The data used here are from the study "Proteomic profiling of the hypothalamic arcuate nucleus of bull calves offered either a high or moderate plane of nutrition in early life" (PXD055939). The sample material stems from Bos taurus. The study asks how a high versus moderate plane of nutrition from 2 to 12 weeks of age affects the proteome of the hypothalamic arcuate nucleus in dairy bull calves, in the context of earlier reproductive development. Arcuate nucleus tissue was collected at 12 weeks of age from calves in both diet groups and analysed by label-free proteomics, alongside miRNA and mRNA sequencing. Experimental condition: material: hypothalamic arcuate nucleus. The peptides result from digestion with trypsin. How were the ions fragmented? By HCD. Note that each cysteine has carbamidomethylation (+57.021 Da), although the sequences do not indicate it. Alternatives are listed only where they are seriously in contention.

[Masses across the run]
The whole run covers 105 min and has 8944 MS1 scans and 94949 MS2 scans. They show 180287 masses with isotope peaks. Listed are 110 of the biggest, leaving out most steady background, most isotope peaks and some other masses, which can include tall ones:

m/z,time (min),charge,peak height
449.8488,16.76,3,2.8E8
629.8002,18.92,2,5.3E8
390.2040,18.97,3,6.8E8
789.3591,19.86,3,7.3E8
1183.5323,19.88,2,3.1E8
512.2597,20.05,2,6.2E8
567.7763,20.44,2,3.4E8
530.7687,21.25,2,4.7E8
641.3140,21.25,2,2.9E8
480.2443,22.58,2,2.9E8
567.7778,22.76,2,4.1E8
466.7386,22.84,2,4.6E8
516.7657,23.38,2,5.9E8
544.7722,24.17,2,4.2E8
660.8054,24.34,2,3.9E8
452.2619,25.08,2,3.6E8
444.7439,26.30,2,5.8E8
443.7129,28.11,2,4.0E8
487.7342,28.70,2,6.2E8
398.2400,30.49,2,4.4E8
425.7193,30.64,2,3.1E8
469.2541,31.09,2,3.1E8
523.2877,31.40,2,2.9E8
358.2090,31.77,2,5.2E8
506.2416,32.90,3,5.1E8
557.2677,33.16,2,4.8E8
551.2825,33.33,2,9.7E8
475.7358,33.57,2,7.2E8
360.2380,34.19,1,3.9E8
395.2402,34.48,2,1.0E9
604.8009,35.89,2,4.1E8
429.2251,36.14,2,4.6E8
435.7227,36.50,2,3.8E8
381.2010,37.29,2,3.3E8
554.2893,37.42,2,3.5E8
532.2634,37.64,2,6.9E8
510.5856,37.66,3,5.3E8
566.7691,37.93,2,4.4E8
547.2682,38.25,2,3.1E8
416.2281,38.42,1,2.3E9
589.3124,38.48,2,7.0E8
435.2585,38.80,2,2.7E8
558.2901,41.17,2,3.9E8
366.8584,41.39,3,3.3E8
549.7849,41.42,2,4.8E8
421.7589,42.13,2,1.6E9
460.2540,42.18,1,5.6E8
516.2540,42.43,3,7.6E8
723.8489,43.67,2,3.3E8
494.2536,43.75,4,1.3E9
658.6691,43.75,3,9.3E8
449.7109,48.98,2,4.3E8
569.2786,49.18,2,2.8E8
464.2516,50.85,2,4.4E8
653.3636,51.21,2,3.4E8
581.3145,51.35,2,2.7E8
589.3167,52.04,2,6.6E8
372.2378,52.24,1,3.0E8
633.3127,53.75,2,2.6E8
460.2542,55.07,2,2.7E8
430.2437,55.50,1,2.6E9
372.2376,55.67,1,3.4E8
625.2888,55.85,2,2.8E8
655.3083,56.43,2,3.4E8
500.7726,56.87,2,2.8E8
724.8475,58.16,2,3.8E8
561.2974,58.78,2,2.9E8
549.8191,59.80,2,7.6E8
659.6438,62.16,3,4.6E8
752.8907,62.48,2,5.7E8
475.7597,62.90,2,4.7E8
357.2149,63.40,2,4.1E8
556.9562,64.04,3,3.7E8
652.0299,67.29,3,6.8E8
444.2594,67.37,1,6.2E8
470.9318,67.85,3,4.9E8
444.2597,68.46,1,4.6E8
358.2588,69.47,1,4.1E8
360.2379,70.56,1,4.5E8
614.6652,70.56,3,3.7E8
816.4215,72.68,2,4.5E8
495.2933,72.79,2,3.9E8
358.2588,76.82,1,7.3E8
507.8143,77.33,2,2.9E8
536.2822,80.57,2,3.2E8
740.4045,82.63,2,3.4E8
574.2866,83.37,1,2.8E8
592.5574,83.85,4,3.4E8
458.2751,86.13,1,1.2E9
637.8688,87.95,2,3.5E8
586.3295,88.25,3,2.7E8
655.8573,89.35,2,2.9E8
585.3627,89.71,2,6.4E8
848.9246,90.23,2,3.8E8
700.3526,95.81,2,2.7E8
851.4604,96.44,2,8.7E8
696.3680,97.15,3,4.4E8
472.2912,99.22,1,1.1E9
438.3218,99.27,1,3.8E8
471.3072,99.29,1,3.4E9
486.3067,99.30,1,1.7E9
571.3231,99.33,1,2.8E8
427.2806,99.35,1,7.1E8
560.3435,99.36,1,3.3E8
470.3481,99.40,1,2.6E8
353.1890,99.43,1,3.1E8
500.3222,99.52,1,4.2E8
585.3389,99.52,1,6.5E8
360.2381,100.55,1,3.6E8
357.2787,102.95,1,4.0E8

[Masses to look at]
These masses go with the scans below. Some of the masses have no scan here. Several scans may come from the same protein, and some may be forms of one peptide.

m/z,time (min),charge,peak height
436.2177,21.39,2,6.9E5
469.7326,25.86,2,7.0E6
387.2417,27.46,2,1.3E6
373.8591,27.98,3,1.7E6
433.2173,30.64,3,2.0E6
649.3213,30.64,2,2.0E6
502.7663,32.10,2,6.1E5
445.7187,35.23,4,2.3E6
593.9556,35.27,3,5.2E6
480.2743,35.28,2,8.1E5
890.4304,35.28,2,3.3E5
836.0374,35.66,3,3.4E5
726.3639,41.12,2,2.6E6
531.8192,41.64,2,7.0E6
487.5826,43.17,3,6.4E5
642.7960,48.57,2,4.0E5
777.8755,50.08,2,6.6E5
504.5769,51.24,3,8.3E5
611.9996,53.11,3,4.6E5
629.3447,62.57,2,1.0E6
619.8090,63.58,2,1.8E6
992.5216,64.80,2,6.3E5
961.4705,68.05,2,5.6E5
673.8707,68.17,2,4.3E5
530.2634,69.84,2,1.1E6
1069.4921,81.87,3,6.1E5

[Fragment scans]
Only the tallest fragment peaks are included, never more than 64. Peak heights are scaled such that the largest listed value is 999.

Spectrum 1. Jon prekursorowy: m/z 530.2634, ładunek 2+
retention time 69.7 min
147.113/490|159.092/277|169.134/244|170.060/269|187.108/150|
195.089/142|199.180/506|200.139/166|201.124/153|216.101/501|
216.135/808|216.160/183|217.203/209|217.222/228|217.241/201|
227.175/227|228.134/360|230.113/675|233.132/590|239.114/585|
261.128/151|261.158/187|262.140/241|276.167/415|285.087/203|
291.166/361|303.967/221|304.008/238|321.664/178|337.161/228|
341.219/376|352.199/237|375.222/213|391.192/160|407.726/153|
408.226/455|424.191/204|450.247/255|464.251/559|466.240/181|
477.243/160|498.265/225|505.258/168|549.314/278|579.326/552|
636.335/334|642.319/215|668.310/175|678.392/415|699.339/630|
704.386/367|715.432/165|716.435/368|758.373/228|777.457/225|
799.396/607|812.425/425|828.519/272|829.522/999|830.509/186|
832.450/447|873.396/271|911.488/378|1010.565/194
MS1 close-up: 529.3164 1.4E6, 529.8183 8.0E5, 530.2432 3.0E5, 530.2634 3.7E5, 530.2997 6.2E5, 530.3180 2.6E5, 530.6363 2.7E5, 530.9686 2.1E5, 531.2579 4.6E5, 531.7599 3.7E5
Putative peptide: M(+15.99)LYLDFGGK
Probability: 0.99
Also possible: none found
Protein: Syntrophin beta 1 (SNTB1, F1MDV3)
Explained peaks:
799.40,y7
233.13,a2
147.11,y1
408.23,y4
636.34,y6
498.27,parent-CH4SO++
424.19,b3
261.16,y3
261.13,b2
187.11,y2-NH3

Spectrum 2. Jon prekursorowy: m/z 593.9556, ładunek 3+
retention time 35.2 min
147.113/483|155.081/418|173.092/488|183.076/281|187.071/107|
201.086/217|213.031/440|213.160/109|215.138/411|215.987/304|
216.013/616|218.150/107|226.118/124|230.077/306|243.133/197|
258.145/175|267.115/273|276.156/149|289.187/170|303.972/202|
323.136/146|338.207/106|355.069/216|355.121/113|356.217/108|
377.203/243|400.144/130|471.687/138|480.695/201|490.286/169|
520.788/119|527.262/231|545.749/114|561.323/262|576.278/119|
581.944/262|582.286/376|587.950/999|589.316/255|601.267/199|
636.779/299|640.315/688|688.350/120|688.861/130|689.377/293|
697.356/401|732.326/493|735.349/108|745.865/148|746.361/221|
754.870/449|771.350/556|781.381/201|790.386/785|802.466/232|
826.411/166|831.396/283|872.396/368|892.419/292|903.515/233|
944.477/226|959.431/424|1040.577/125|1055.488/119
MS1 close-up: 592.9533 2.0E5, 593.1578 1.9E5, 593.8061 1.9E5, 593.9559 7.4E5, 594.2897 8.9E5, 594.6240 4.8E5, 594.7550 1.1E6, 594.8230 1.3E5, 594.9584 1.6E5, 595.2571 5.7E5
Putative peptide: EAADSEHHTLQALTEK
Probability: 0.99
Also possible: none found
Protein: Cytoskeleton associated protein 4 (CKAP4, F1ME65)
Explained peaks:
587.95,parent-H2O+++
790.39,y14++
173.09,a2
147.11,y1
754.87,y13++
215.14,TL internal
697.36,y12++
636.78,b12-H2O++
689.38,y6
183.08,b2-H2O
561.32,y5
589.32,y10++
377.20,y3
903.52,y8
802.47,y7
527.26,y14+++
746.36,y13-NH3++
201.09,b2
480.70,b9-H2O++
781.38,y14-H2O++
601.27,b11-H2O++
258.15,y2-H2O
490.29,y4
276.16,y2
745.87,y13-H2O++
1040.58,y9
688.35,y12-H2O++
520.79,y9++
187.07,AD internal
Apparently also in the isolation window: DNSTMGYMAAK (2+), giving y2 218.15, b2 230.08, y3 289.19, y6 640.32, y7 771.35, y8 872.40, y9 959.43

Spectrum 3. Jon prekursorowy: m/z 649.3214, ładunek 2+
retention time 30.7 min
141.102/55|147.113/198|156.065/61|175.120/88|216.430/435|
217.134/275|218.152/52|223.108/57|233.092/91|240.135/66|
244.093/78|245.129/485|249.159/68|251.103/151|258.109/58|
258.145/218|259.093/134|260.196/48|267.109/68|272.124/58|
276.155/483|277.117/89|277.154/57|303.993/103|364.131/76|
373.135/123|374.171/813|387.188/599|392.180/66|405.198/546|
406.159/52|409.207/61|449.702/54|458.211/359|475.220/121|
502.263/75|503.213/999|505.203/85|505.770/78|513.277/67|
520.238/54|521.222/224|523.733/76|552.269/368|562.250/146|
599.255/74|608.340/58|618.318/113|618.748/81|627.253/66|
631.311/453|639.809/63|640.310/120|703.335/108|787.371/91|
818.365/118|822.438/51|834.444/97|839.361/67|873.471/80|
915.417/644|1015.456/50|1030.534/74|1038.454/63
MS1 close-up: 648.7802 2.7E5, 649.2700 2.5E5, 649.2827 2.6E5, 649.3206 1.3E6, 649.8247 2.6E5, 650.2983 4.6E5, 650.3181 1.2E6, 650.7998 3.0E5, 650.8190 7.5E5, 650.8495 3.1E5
Putative peptide: DATHDEAVQALK
Probability: 0.90
Also possible: none found
Protein: Syntrophin beta 1 (SNTB1, F1MDV3)
Explained peaks:
147.11,y1
640.31,parent-H2O++
873.47,y8
505.77,y9++
839.36,b8
1038.45,b10
260.20,y2

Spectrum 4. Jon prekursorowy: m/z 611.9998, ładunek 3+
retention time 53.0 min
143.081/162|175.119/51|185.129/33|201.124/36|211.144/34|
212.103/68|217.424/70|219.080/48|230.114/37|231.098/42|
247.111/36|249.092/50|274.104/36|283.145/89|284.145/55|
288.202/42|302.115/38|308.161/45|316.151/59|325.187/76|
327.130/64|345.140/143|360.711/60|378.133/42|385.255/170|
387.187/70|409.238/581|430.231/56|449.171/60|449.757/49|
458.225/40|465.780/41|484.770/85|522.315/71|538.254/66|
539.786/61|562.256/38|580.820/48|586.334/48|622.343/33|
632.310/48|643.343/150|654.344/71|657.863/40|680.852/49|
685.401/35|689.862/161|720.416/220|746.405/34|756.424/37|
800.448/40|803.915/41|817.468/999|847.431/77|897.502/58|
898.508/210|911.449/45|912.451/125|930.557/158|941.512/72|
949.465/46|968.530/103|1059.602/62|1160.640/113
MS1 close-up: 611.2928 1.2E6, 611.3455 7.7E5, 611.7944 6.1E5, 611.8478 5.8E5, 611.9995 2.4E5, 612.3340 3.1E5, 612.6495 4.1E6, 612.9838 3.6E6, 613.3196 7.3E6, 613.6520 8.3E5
Putative peptide: ILRAEESAAHLPEEIR
Probability: 0.90
Also possible: none found
Protein: Cytoskeleton associated protein 4 (CKAP4, F1ME65)
Explained peaks:
643.34,y5
941.51,b9
539.79,b10++
175.12,y1
288.20,y2
756.42,y6
Apparently also in the isolation window: AASDIAM(+15.99)TELPPTHPIR (3+), giving b2 143.08, b3 230.11, b4 345.14, y3 385.26, b5 458.23, y4 522.32, y6 720.42, y7 817.47, y8 930.56, y9 1059.60, y10 1160.64

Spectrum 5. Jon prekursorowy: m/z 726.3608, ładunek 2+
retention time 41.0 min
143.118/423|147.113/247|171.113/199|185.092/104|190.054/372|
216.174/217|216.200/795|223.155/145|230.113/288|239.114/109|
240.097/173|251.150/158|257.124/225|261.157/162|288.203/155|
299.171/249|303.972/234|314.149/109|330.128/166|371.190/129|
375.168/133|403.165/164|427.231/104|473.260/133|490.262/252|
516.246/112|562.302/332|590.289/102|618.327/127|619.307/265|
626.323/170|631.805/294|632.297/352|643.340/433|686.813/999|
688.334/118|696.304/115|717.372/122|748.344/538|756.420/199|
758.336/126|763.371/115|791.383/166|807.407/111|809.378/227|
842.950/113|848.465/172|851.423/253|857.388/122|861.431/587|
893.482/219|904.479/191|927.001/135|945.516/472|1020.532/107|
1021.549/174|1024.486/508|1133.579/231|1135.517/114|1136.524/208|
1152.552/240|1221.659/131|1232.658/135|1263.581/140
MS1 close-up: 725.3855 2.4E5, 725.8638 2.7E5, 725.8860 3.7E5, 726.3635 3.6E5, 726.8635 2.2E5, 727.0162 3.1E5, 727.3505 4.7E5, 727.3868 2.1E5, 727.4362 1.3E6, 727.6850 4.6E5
Putative peptide: AVQQYLEETQNK isolated at M+1
Probability: 0.90
Also possible: none found
Protein: A-kinase anchoring protein 7 (AKAP7, A0ABI0NW99)
Explained peaks:
861.43,y7
748.34,y6
1024.49,y8
143.12,a2
632.30,y10-NH3++
562.30,a5
631.81,y10-H2O++
619.31,y5
490.26,y4
299.17,b3
147.11,y1
1152.55,y9
1136.52,y9-NH3 M+1
171.11,b2
261.16,y2
1263.58,y10-NH3
1135.52,y9-NH3
427.23,b4
590.29,b5

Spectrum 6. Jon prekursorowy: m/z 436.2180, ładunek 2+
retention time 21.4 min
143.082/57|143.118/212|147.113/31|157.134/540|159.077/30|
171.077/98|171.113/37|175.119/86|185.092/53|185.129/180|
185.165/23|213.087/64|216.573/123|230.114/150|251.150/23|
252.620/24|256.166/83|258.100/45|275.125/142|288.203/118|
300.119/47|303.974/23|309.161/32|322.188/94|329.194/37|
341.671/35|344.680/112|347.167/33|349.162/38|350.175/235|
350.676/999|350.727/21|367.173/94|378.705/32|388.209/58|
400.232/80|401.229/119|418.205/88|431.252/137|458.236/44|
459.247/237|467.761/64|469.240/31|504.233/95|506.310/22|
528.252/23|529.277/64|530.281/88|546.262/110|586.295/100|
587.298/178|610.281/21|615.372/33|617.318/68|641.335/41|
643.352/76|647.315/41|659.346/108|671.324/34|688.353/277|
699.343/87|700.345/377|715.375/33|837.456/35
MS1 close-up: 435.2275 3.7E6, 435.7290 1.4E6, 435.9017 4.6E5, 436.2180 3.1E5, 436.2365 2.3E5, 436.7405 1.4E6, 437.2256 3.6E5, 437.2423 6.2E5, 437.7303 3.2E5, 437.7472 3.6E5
Putative peptide: DPLQAGDR
Probability: 0.90
Also possible: none found
Protein: Adhesion G protein-coupled receptor L1 (ADGRL1, O97831)
Explained peaks:
546.26,y5
659.35,y6
418.21,y4
175.12,y1
213.09,b2
185.09,a2
641.34,y6-H2O
347.17,y3
378.71,y7++
528.25,y5-H2O

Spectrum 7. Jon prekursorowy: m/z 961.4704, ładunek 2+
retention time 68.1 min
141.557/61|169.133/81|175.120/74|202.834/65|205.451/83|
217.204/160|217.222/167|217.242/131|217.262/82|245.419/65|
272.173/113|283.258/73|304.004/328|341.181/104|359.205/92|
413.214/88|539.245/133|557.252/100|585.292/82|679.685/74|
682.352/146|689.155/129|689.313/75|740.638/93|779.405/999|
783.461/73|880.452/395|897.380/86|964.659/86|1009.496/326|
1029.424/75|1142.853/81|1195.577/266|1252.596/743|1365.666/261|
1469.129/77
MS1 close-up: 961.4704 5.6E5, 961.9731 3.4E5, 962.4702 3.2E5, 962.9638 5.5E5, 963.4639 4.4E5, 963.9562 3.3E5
Putative peptide: GSPVSEIGWETPPPESPR
Probability: 0.99
Also possible: none found
Protein: Syntrophin beta 1 (SNTB1, F1MDV3)
Explained peaks:
779.41,y7
1252.60,y11
880.45,y8
1009.50,y9
1195.58,y10
1365.67,y12
682.35,y6
539.25,b6-H2O
272.17,y2
341.18,b4
557.25,b6
359.21,y3
585.29,y5
175.12,y1

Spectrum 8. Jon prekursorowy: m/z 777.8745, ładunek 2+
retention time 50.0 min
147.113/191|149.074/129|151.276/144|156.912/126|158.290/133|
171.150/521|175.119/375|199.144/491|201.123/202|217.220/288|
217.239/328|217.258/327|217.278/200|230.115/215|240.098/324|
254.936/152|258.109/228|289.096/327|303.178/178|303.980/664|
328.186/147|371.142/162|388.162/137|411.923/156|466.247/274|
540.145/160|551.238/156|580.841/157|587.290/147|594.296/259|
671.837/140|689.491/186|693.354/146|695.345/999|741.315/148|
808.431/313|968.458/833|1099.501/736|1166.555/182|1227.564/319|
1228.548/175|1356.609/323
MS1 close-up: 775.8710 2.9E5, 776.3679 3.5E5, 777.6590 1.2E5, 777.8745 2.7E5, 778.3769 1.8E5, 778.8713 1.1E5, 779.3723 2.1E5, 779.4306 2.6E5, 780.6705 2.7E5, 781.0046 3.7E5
Putative peptide: VVEQMCITQYQR
Probability: 0.99
Also possible: none found
Protein: Major prion protein (PRNP, P10279)
Explained peaks:
695.35,y5
968.46,y7
1099.50,y8
171.15,a2
199.14,b2
175.12,y1
240.10,EQ-H2O internal
1356.61,y10
1227.56,y9
808.43,y6
466.25,y3
594.30,y4
258.11,EQ internal
230.12,TQ internal
303.18,y2
328.19,b3
587.29,b5

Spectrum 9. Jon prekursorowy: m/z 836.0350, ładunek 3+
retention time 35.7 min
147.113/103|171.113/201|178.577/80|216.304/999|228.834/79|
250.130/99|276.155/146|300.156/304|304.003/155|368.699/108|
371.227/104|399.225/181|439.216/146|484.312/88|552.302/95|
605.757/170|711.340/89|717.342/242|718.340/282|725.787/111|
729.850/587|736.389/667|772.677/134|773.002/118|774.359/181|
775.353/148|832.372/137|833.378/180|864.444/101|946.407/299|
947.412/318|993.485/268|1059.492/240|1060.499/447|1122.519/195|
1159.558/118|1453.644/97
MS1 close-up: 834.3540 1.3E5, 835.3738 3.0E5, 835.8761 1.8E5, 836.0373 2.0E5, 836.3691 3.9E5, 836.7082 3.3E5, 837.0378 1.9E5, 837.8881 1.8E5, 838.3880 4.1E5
Putative peptide: SSPPGNAGSDGNAGNTEEQPSLYEK
Probability: 0.90
Also possible: none found
Protein: Novel acetylcholine receptor chaperone (TMEM35A, Q5E9T5)
Explained peaks:
736.39,y6
993.49,y8
1122.52,y9
439.22,y3
276.16,y2
368.70,y6++
147.11,y1
864.44,y7
552.30,y4

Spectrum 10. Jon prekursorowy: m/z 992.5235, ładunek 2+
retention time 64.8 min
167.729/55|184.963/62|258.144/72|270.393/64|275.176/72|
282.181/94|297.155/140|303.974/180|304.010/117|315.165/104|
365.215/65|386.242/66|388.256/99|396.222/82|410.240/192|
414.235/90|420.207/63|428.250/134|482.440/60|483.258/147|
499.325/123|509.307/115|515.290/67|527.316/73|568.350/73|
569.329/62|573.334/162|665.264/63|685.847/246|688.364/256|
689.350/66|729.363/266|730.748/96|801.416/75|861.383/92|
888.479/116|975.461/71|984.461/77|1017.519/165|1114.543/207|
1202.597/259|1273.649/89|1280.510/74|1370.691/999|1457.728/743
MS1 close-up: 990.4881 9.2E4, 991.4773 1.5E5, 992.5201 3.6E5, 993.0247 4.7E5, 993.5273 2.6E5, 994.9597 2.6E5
Putative peptide: VSLGGISPAGQETVDANLQK
Probability: 0.99
Also possible: none found
Protein: Metaxin (MTX3, A0AAA9RVH2)
Explained peaks:
1370.69,y13
1457.73,y14
729.36,y14++
1202.60,y11
688.36,y6
685.85,y13++
1017.52,y9
573.33,y5
499.33,a6
888.48,y8
509.31,b6-H2O
315.17,SLGG internal
388.26,y3
282.18,b3-H2O
414.24,b5
1273.65,y12
396.22,b5-H2O
527.32,b6
258.14,y2-NH3
275.18,y2
386.24,a5

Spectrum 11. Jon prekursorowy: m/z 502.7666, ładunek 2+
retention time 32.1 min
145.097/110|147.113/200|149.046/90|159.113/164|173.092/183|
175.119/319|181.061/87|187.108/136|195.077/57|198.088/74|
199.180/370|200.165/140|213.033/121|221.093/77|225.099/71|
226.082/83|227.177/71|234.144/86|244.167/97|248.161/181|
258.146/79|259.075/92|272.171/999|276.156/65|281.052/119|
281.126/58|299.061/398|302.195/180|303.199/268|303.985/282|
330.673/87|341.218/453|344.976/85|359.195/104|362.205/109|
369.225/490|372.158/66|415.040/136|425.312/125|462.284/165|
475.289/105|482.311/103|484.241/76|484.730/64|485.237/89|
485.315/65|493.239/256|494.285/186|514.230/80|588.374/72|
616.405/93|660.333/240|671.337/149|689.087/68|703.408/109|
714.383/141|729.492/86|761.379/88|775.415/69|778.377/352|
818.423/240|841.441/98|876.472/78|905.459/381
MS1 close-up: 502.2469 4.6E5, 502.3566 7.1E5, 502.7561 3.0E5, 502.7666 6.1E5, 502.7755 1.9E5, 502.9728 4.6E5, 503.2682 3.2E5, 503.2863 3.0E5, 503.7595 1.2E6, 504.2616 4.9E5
Putative peptide: VSAALEEASK
Probability: 0.90
Also possible: none found
Protein: EP300 interacting inhibitor of differentiation 1 (LOC100299757, G3MX05)
Explained peaks:
905.46,y9
818.42,y8
147.11,y1
159.11,a2
187.11,b2
234.14,y2
258.15,b3

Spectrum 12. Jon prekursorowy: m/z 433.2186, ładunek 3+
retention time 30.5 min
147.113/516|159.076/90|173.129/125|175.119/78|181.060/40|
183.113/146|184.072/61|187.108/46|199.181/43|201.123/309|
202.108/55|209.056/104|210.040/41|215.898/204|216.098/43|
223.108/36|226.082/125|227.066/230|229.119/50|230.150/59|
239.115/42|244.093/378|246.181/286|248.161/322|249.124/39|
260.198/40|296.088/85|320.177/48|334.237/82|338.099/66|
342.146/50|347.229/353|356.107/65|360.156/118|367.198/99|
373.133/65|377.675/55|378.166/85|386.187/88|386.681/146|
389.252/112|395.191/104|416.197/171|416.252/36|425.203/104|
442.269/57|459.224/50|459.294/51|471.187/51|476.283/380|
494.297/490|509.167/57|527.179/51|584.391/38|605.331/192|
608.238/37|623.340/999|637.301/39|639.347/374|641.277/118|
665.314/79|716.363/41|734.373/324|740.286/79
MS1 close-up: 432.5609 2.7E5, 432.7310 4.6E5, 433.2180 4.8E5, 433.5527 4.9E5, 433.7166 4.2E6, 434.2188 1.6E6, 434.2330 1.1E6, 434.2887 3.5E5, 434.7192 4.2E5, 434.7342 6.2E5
Putative peptide: DATHDEAVQALK
Probability: 0.90
Also possible: none found
Protein: Syntrophin beta 1 (SNTB1, F1MDV3)
Explained peaks:
147.11,y1
159.08,a2
740.29,b7
230.15,y4++
442.27,y4-NH3
459.29,y4
260.20,y2

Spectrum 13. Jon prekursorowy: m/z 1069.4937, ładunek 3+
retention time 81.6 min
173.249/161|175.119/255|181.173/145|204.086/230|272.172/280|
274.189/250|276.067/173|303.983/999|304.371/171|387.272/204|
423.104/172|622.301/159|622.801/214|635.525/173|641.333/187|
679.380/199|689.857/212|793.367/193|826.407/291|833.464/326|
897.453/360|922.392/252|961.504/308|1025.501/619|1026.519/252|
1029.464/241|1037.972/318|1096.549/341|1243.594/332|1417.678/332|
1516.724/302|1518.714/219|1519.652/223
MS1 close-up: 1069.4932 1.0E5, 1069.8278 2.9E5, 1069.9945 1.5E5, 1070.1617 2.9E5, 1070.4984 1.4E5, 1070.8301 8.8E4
Putative peptide: ESTFGYVHGVSGPVVTACDM(+15.99)AGAAM(+15.99)YELVR
Probability: 0.90
Also possible: none found
Protein: V-type proton ATPase catalytic subunit A (ATP6V1A, P31404)
Explained peaks:
897.45,y7
1096.55,y10
1243.59,y11
1417.68,b14
826.41,y6
175.12,y1
274.19,y2
622.80,y11++ M+1
387.27,y3
679.38,y5
276.07,CD internal
423.10,CDM(+15.99) internal
622.30,y11++

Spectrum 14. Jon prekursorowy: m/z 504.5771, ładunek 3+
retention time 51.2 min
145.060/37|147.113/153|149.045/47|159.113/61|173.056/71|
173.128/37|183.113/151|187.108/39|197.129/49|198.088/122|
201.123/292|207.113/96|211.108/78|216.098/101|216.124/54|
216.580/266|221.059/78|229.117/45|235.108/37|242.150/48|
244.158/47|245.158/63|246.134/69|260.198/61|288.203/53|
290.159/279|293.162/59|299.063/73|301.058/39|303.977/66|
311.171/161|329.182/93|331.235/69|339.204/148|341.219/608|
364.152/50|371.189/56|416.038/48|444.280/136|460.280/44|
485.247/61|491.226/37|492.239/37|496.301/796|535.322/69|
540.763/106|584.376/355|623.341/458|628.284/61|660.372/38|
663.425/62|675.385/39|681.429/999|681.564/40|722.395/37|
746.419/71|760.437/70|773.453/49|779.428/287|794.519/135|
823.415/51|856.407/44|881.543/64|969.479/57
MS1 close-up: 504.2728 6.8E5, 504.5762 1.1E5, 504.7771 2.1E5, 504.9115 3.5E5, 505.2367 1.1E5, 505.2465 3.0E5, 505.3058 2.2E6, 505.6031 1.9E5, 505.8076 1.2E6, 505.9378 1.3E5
Putative peptide: DGELQLDLHSCPK
Probability: 0.80
Also possible: none found
Protein: Syntrophin beta 1 (SNTB1, F1MDV3), if the peptide is right
Explained peaks:
147.11,y1
540.76,y9-NH3++
173.06,b2
628.28,y5
485.25,y8++
969.48,y8
371.19,y6++
856.41,y7
491.23,y4
145.06,a2

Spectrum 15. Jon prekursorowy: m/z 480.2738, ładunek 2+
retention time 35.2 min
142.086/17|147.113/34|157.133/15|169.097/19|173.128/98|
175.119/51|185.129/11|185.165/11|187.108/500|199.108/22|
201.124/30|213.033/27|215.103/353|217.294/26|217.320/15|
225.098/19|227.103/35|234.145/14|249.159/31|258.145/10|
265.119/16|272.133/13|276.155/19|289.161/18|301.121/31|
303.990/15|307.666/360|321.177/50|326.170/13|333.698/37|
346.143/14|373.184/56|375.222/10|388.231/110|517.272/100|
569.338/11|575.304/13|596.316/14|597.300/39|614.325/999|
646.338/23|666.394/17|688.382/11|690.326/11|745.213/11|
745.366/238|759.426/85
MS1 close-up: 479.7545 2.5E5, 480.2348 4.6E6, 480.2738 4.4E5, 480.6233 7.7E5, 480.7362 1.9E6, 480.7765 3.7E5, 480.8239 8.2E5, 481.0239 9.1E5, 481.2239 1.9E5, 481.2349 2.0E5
Putative peptide: TVLLQEEK
Probability: 0.90
Also possible: none found
Protein: Protein YIPF (YIPF2, A7MB97)
Explained peaks:
173.13,a2
759.43,y6
147.11,y1
201.12,b2
646.34,y5
276.16,y2
258.15,y2-H2O
Apparently also in the isolation window: DVMPEVNR (2+), giving y1 175.12, b2 215.10, y2 289.16, b3 346.14, y3 388.23, y4 517.27, y5 614.33, y6 745.37

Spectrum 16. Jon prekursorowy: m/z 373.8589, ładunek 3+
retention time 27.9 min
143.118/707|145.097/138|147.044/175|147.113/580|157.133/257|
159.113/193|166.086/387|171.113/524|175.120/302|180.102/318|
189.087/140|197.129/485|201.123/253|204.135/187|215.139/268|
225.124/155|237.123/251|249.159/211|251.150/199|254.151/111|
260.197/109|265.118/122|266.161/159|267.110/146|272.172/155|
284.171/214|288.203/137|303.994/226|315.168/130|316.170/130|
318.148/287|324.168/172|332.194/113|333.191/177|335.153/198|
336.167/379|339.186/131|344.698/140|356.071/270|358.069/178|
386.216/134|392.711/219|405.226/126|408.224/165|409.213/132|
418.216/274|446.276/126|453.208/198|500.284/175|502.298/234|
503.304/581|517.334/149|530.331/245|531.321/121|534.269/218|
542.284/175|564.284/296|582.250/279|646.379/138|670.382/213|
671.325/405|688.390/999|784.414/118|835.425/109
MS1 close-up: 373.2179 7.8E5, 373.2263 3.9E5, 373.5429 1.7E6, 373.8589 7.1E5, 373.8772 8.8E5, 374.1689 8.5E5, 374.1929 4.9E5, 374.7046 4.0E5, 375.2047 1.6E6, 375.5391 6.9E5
Putative peptide: ATYIHNCLK
Probability: 0.99
Also possible: none found
Protein: Vacuolar protein sorting-associated protein VTA1 homolog (VTA1, Q32L63)
Explained peaks:
147.11,y1
671.33,y5
336.17,y5++
318.15,b3-H2O
392.71,y6++
534.27,y4
145.10,a2
784.41,y6
260.20,y2

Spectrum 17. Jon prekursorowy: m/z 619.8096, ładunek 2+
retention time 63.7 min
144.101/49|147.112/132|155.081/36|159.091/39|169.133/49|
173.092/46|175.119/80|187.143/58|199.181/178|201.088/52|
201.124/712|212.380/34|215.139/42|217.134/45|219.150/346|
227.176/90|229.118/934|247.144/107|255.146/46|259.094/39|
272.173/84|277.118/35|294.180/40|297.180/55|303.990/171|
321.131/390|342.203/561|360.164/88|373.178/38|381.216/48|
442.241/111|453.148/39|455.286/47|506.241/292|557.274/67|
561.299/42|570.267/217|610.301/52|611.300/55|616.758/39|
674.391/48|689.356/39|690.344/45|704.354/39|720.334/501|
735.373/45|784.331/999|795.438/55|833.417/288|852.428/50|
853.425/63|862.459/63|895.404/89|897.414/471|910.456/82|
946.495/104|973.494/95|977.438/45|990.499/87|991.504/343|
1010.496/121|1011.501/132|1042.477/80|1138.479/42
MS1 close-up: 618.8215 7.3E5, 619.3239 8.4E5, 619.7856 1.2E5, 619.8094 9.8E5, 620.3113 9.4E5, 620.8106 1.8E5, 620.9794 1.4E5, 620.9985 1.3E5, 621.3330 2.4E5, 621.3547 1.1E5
Putative peptide: DLLIYDSM(+15.99)PR
Probability: 0.99
Also possible: none found
Protein: Syntrophin beta 1 (SNTB1, F1MDV3)
Explained peaks:
784.33,y6
229.12,b2
201.12,a2
342.20,b3
720.33,y6-CH4SO
897.41,y7
506.24,y4
833.42,y7-CH4SO
199.18,LL-CO internal
1011.50,y8 M+1
1010.50,y8
442.24,y4-CH4SO
946.50,y8-CH4SO
227.18,LL internal
272.17,y2
175.12,y1
611.30,parent-NH3++
455.29,b4
255.15,y2-NH3

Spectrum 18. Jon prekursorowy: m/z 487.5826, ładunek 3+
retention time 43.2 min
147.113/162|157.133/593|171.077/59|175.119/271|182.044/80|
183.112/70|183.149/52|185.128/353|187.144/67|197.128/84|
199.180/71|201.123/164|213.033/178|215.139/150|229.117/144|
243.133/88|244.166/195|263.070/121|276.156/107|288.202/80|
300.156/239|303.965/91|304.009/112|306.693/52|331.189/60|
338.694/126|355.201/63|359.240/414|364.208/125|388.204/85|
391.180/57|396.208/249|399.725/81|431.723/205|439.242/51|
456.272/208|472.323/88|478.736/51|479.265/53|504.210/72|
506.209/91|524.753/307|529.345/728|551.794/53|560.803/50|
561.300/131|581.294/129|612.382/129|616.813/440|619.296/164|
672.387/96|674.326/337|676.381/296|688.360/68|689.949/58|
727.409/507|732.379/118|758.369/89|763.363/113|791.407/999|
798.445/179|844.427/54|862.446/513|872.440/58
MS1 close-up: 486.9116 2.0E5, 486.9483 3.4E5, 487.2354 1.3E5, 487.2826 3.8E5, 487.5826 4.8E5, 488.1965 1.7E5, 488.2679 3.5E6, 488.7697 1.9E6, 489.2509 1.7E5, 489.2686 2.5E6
Putative peptide: LDALSADRDELSR
Probability: 0.99
Also possible: none found
Protein: Huntingtin-interacting protein 1-related protein (HIP1R, A0AAA9TRR7)
Explained peaks:
616.81,y11++
674.33,y12++
524.75,y9++
175.12,y1
300.16,b3
201.12,a2
619.30,y5
229.12,b2
581.29,y10++
758.37,y6-NH3
388.20,y6++
Apparently also in the isolation window: LADM(+15.99)GIAIR (2+), giving b2 185.13, y2 288.20, y3 359.24, y4 472.32, b5 504.21, y5 529.35, y6 676.38, y7 791.41, y8 862.45

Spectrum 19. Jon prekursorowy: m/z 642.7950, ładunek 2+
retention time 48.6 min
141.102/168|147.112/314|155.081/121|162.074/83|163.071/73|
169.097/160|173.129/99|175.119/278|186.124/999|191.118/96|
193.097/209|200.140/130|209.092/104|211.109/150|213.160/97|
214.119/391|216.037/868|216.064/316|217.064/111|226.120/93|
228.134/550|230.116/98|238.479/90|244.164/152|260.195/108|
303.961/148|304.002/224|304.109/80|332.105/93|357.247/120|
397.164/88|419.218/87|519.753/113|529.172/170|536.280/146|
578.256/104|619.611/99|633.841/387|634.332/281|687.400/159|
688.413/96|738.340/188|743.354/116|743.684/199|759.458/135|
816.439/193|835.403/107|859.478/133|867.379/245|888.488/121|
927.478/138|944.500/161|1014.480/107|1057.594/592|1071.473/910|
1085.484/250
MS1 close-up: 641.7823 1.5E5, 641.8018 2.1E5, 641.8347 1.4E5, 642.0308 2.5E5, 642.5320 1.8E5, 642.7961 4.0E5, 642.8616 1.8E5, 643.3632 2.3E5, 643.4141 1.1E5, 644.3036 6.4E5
Putative peptide: NVGFESDGGGAFK
Probability: 0.90
Also possible: none found
Protein: Nuclear pore complex protein Nup50 (NUP50, A0AAA9TU20)
Explained peaks:
186.12,a2
1071.47,y11
214.12,b2
147.11,y1
867.38,y9
738.34,y8
536.28,y6
332.11,ESD internal

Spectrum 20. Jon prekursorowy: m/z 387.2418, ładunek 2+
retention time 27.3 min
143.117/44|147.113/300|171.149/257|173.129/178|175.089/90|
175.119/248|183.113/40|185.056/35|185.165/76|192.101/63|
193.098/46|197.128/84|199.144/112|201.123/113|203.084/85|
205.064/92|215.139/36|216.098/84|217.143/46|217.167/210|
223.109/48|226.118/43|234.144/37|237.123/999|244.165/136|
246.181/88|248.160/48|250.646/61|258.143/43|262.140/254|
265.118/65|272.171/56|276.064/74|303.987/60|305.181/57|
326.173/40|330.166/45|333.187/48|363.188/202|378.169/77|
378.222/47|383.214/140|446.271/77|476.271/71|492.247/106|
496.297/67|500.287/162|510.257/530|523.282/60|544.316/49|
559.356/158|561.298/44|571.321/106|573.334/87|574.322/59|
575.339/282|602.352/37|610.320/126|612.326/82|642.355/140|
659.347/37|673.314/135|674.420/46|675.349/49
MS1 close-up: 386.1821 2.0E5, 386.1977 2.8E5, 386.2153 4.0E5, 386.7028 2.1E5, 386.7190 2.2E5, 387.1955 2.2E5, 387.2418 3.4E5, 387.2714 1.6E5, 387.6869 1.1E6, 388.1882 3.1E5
Putative peptide: VVVTEVK
Probability: 0.75
Also possible: none found
Protein: Nuclear pore complex protein Nup50 (NUP50, A0AAA9TU20), if the peptide is right
Explained peaks:
147.11,y1
575.34,y5
171.15,a2
199.14,b2
246.18,y2
476.27,y4

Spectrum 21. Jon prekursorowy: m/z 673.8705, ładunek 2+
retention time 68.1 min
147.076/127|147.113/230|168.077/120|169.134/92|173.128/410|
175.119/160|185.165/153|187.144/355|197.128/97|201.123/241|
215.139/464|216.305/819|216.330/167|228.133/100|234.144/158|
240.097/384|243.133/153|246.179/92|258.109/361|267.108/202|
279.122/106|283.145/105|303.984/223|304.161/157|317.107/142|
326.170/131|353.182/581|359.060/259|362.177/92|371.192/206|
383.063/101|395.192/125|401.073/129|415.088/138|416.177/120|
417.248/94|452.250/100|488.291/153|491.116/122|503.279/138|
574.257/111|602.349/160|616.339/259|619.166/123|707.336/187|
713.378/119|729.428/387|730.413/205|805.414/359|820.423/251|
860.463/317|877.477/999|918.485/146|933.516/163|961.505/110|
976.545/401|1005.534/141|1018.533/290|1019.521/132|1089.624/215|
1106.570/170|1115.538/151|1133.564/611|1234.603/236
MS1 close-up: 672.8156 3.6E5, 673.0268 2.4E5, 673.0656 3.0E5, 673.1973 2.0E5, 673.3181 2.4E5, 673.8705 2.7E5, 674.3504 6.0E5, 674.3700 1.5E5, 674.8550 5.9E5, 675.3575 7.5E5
Putative peptide: EQLVFQVEQVK
Probability: 0.99
Also possible: none found
Protein: Huntingtin-interacting protein 1-related protein (HIP1R, A0AAA9TRR7)
Explained peaks:
877.48,y7
353.18,b3-H2O
976.55,y8
240.10,b2-H2O
258.11,b2
147.11,y1
1089.62,y9
371.19,b3
730.41,y6
602.35,y5
503.28,y4
713.38,y6-NH3
452.25,b4-H2O
246.18,y2

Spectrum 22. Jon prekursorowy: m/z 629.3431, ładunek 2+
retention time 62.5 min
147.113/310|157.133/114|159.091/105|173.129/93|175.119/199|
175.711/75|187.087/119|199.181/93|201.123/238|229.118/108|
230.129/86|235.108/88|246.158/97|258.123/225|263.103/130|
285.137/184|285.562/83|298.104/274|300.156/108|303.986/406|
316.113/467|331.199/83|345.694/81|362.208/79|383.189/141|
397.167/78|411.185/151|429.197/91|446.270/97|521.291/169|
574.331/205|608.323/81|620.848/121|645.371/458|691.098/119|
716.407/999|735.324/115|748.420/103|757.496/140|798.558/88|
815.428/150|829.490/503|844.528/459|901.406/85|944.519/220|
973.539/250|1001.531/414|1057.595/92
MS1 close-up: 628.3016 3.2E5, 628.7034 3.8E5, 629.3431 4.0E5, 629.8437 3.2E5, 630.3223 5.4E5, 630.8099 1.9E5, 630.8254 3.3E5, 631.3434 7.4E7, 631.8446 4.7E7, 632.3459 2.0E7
Putative peptide: EADLLAAQSLAR
Probability: 0.99
Also possible: none found
Protein: Huntingtin-interacting protein 1-related protein (HIP1R, A0AAA9TRR7)
Explained peaks:
716.41,y7
829.49,y8
316.11,b3
645.37,y6
298.10,b3-H2O
574.33,y5
175.12,y1
411.19,b4-H2O
300.16,ADL internal
246.16,y2
446.27,y4
1057.60,y10
429.20,b4

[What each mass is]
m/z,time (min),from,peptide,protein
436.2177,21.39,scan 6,DPLQAGDR,ADGRL1
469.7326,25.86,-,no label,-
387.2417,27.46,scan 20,VVVTEVK (uncertain),"NUP50, if the peptide is right"
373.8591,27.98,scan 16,ATYIHNCLK,VTA1
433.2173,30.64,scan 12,DATHDEAVQALK,SNTB1
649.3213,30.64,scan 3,DATHDEAVQALK,SNTB1
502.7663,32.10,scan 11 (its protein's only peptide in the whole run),VSAALEEASK,EP300 interacting inhibitor of differentiation 1 (G3MX05) (rests on one peptide)
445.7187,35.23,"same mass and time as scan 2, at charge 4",EAADSEHHTLQALTEK,CKAP4
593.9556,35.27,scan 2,EAADSEHHTLQALTEK,CKAP4
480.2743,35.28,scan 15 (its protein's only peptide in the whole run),TVLLQEEK,YIPF2 (rests on one peptide)
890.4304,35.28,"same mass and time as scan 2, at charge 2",EAADSEHHTLQALTEK,CKAP4
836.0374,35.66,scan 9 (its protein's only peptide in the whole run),SSPPGNAGSDGNAGNTEEQPSLYEK,TMEM35A (rests on one peptide)
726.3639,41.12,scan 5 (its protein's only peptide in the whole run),AVQQYLEETQNK isolated at M+1,AKAP7 (rests on one peptide)
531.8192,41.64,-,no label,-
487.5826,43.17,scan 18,LDALSADRDELSR,HIP1R
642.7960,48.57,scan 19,NVGFESDGGGAFK,NUP50
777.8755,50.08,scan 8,VVEQMCITQYQR,PRNP
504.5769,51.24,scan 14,DGELQLDLHSCPK (uncertain),"SNTB1, if the peptide is right"
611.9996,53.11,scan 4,ILRAEESAAHLPEEIR,CKAP4
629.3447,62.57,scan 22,EADLLAAQSLAR,HIP1R
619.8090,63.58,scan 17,DLLIYDSM(+15.99)PR,SNTB1
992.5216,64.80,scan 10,VSLGGISPAGQETVDANLQK,MTX3
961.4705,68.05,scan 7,GSPVSEIGWETPPPESPR,SNTB1
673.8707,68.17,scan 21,EQLVFQVEQVK,HIP1R
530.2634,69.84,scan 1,M(+15.99)LYLDFGGK,SNTB1
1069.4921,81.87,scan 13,ESTFGYVHGVSGPVVTACDM(+15.99)AGAAM(+15.99)YELVR,ATP6V1A

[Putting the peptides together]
- Scans 1, 3, 7, 12 and 17: 4 peptides of Syntrophin beta 1 (SNTB1, F1MDV3). These scans cover residues 152-163, 186-203, 334-343 and 478-486 of its 520 residues. Scan 14 may belong here too.
- Scans 2 and 4: 2 peptides of Cytoskeleton associated protein 4 (CKAP4, F1ME65). These scans cover residues 330-361 of its 589 residues.
- Scans 18, 21 and 22: 3 peptides of Huntingtin-interacting protein 1-related protein (HIP1R, A0AAA9TRR7). These scans cover residues 597-607, 656-668 and 674-685 of its 1173 residues.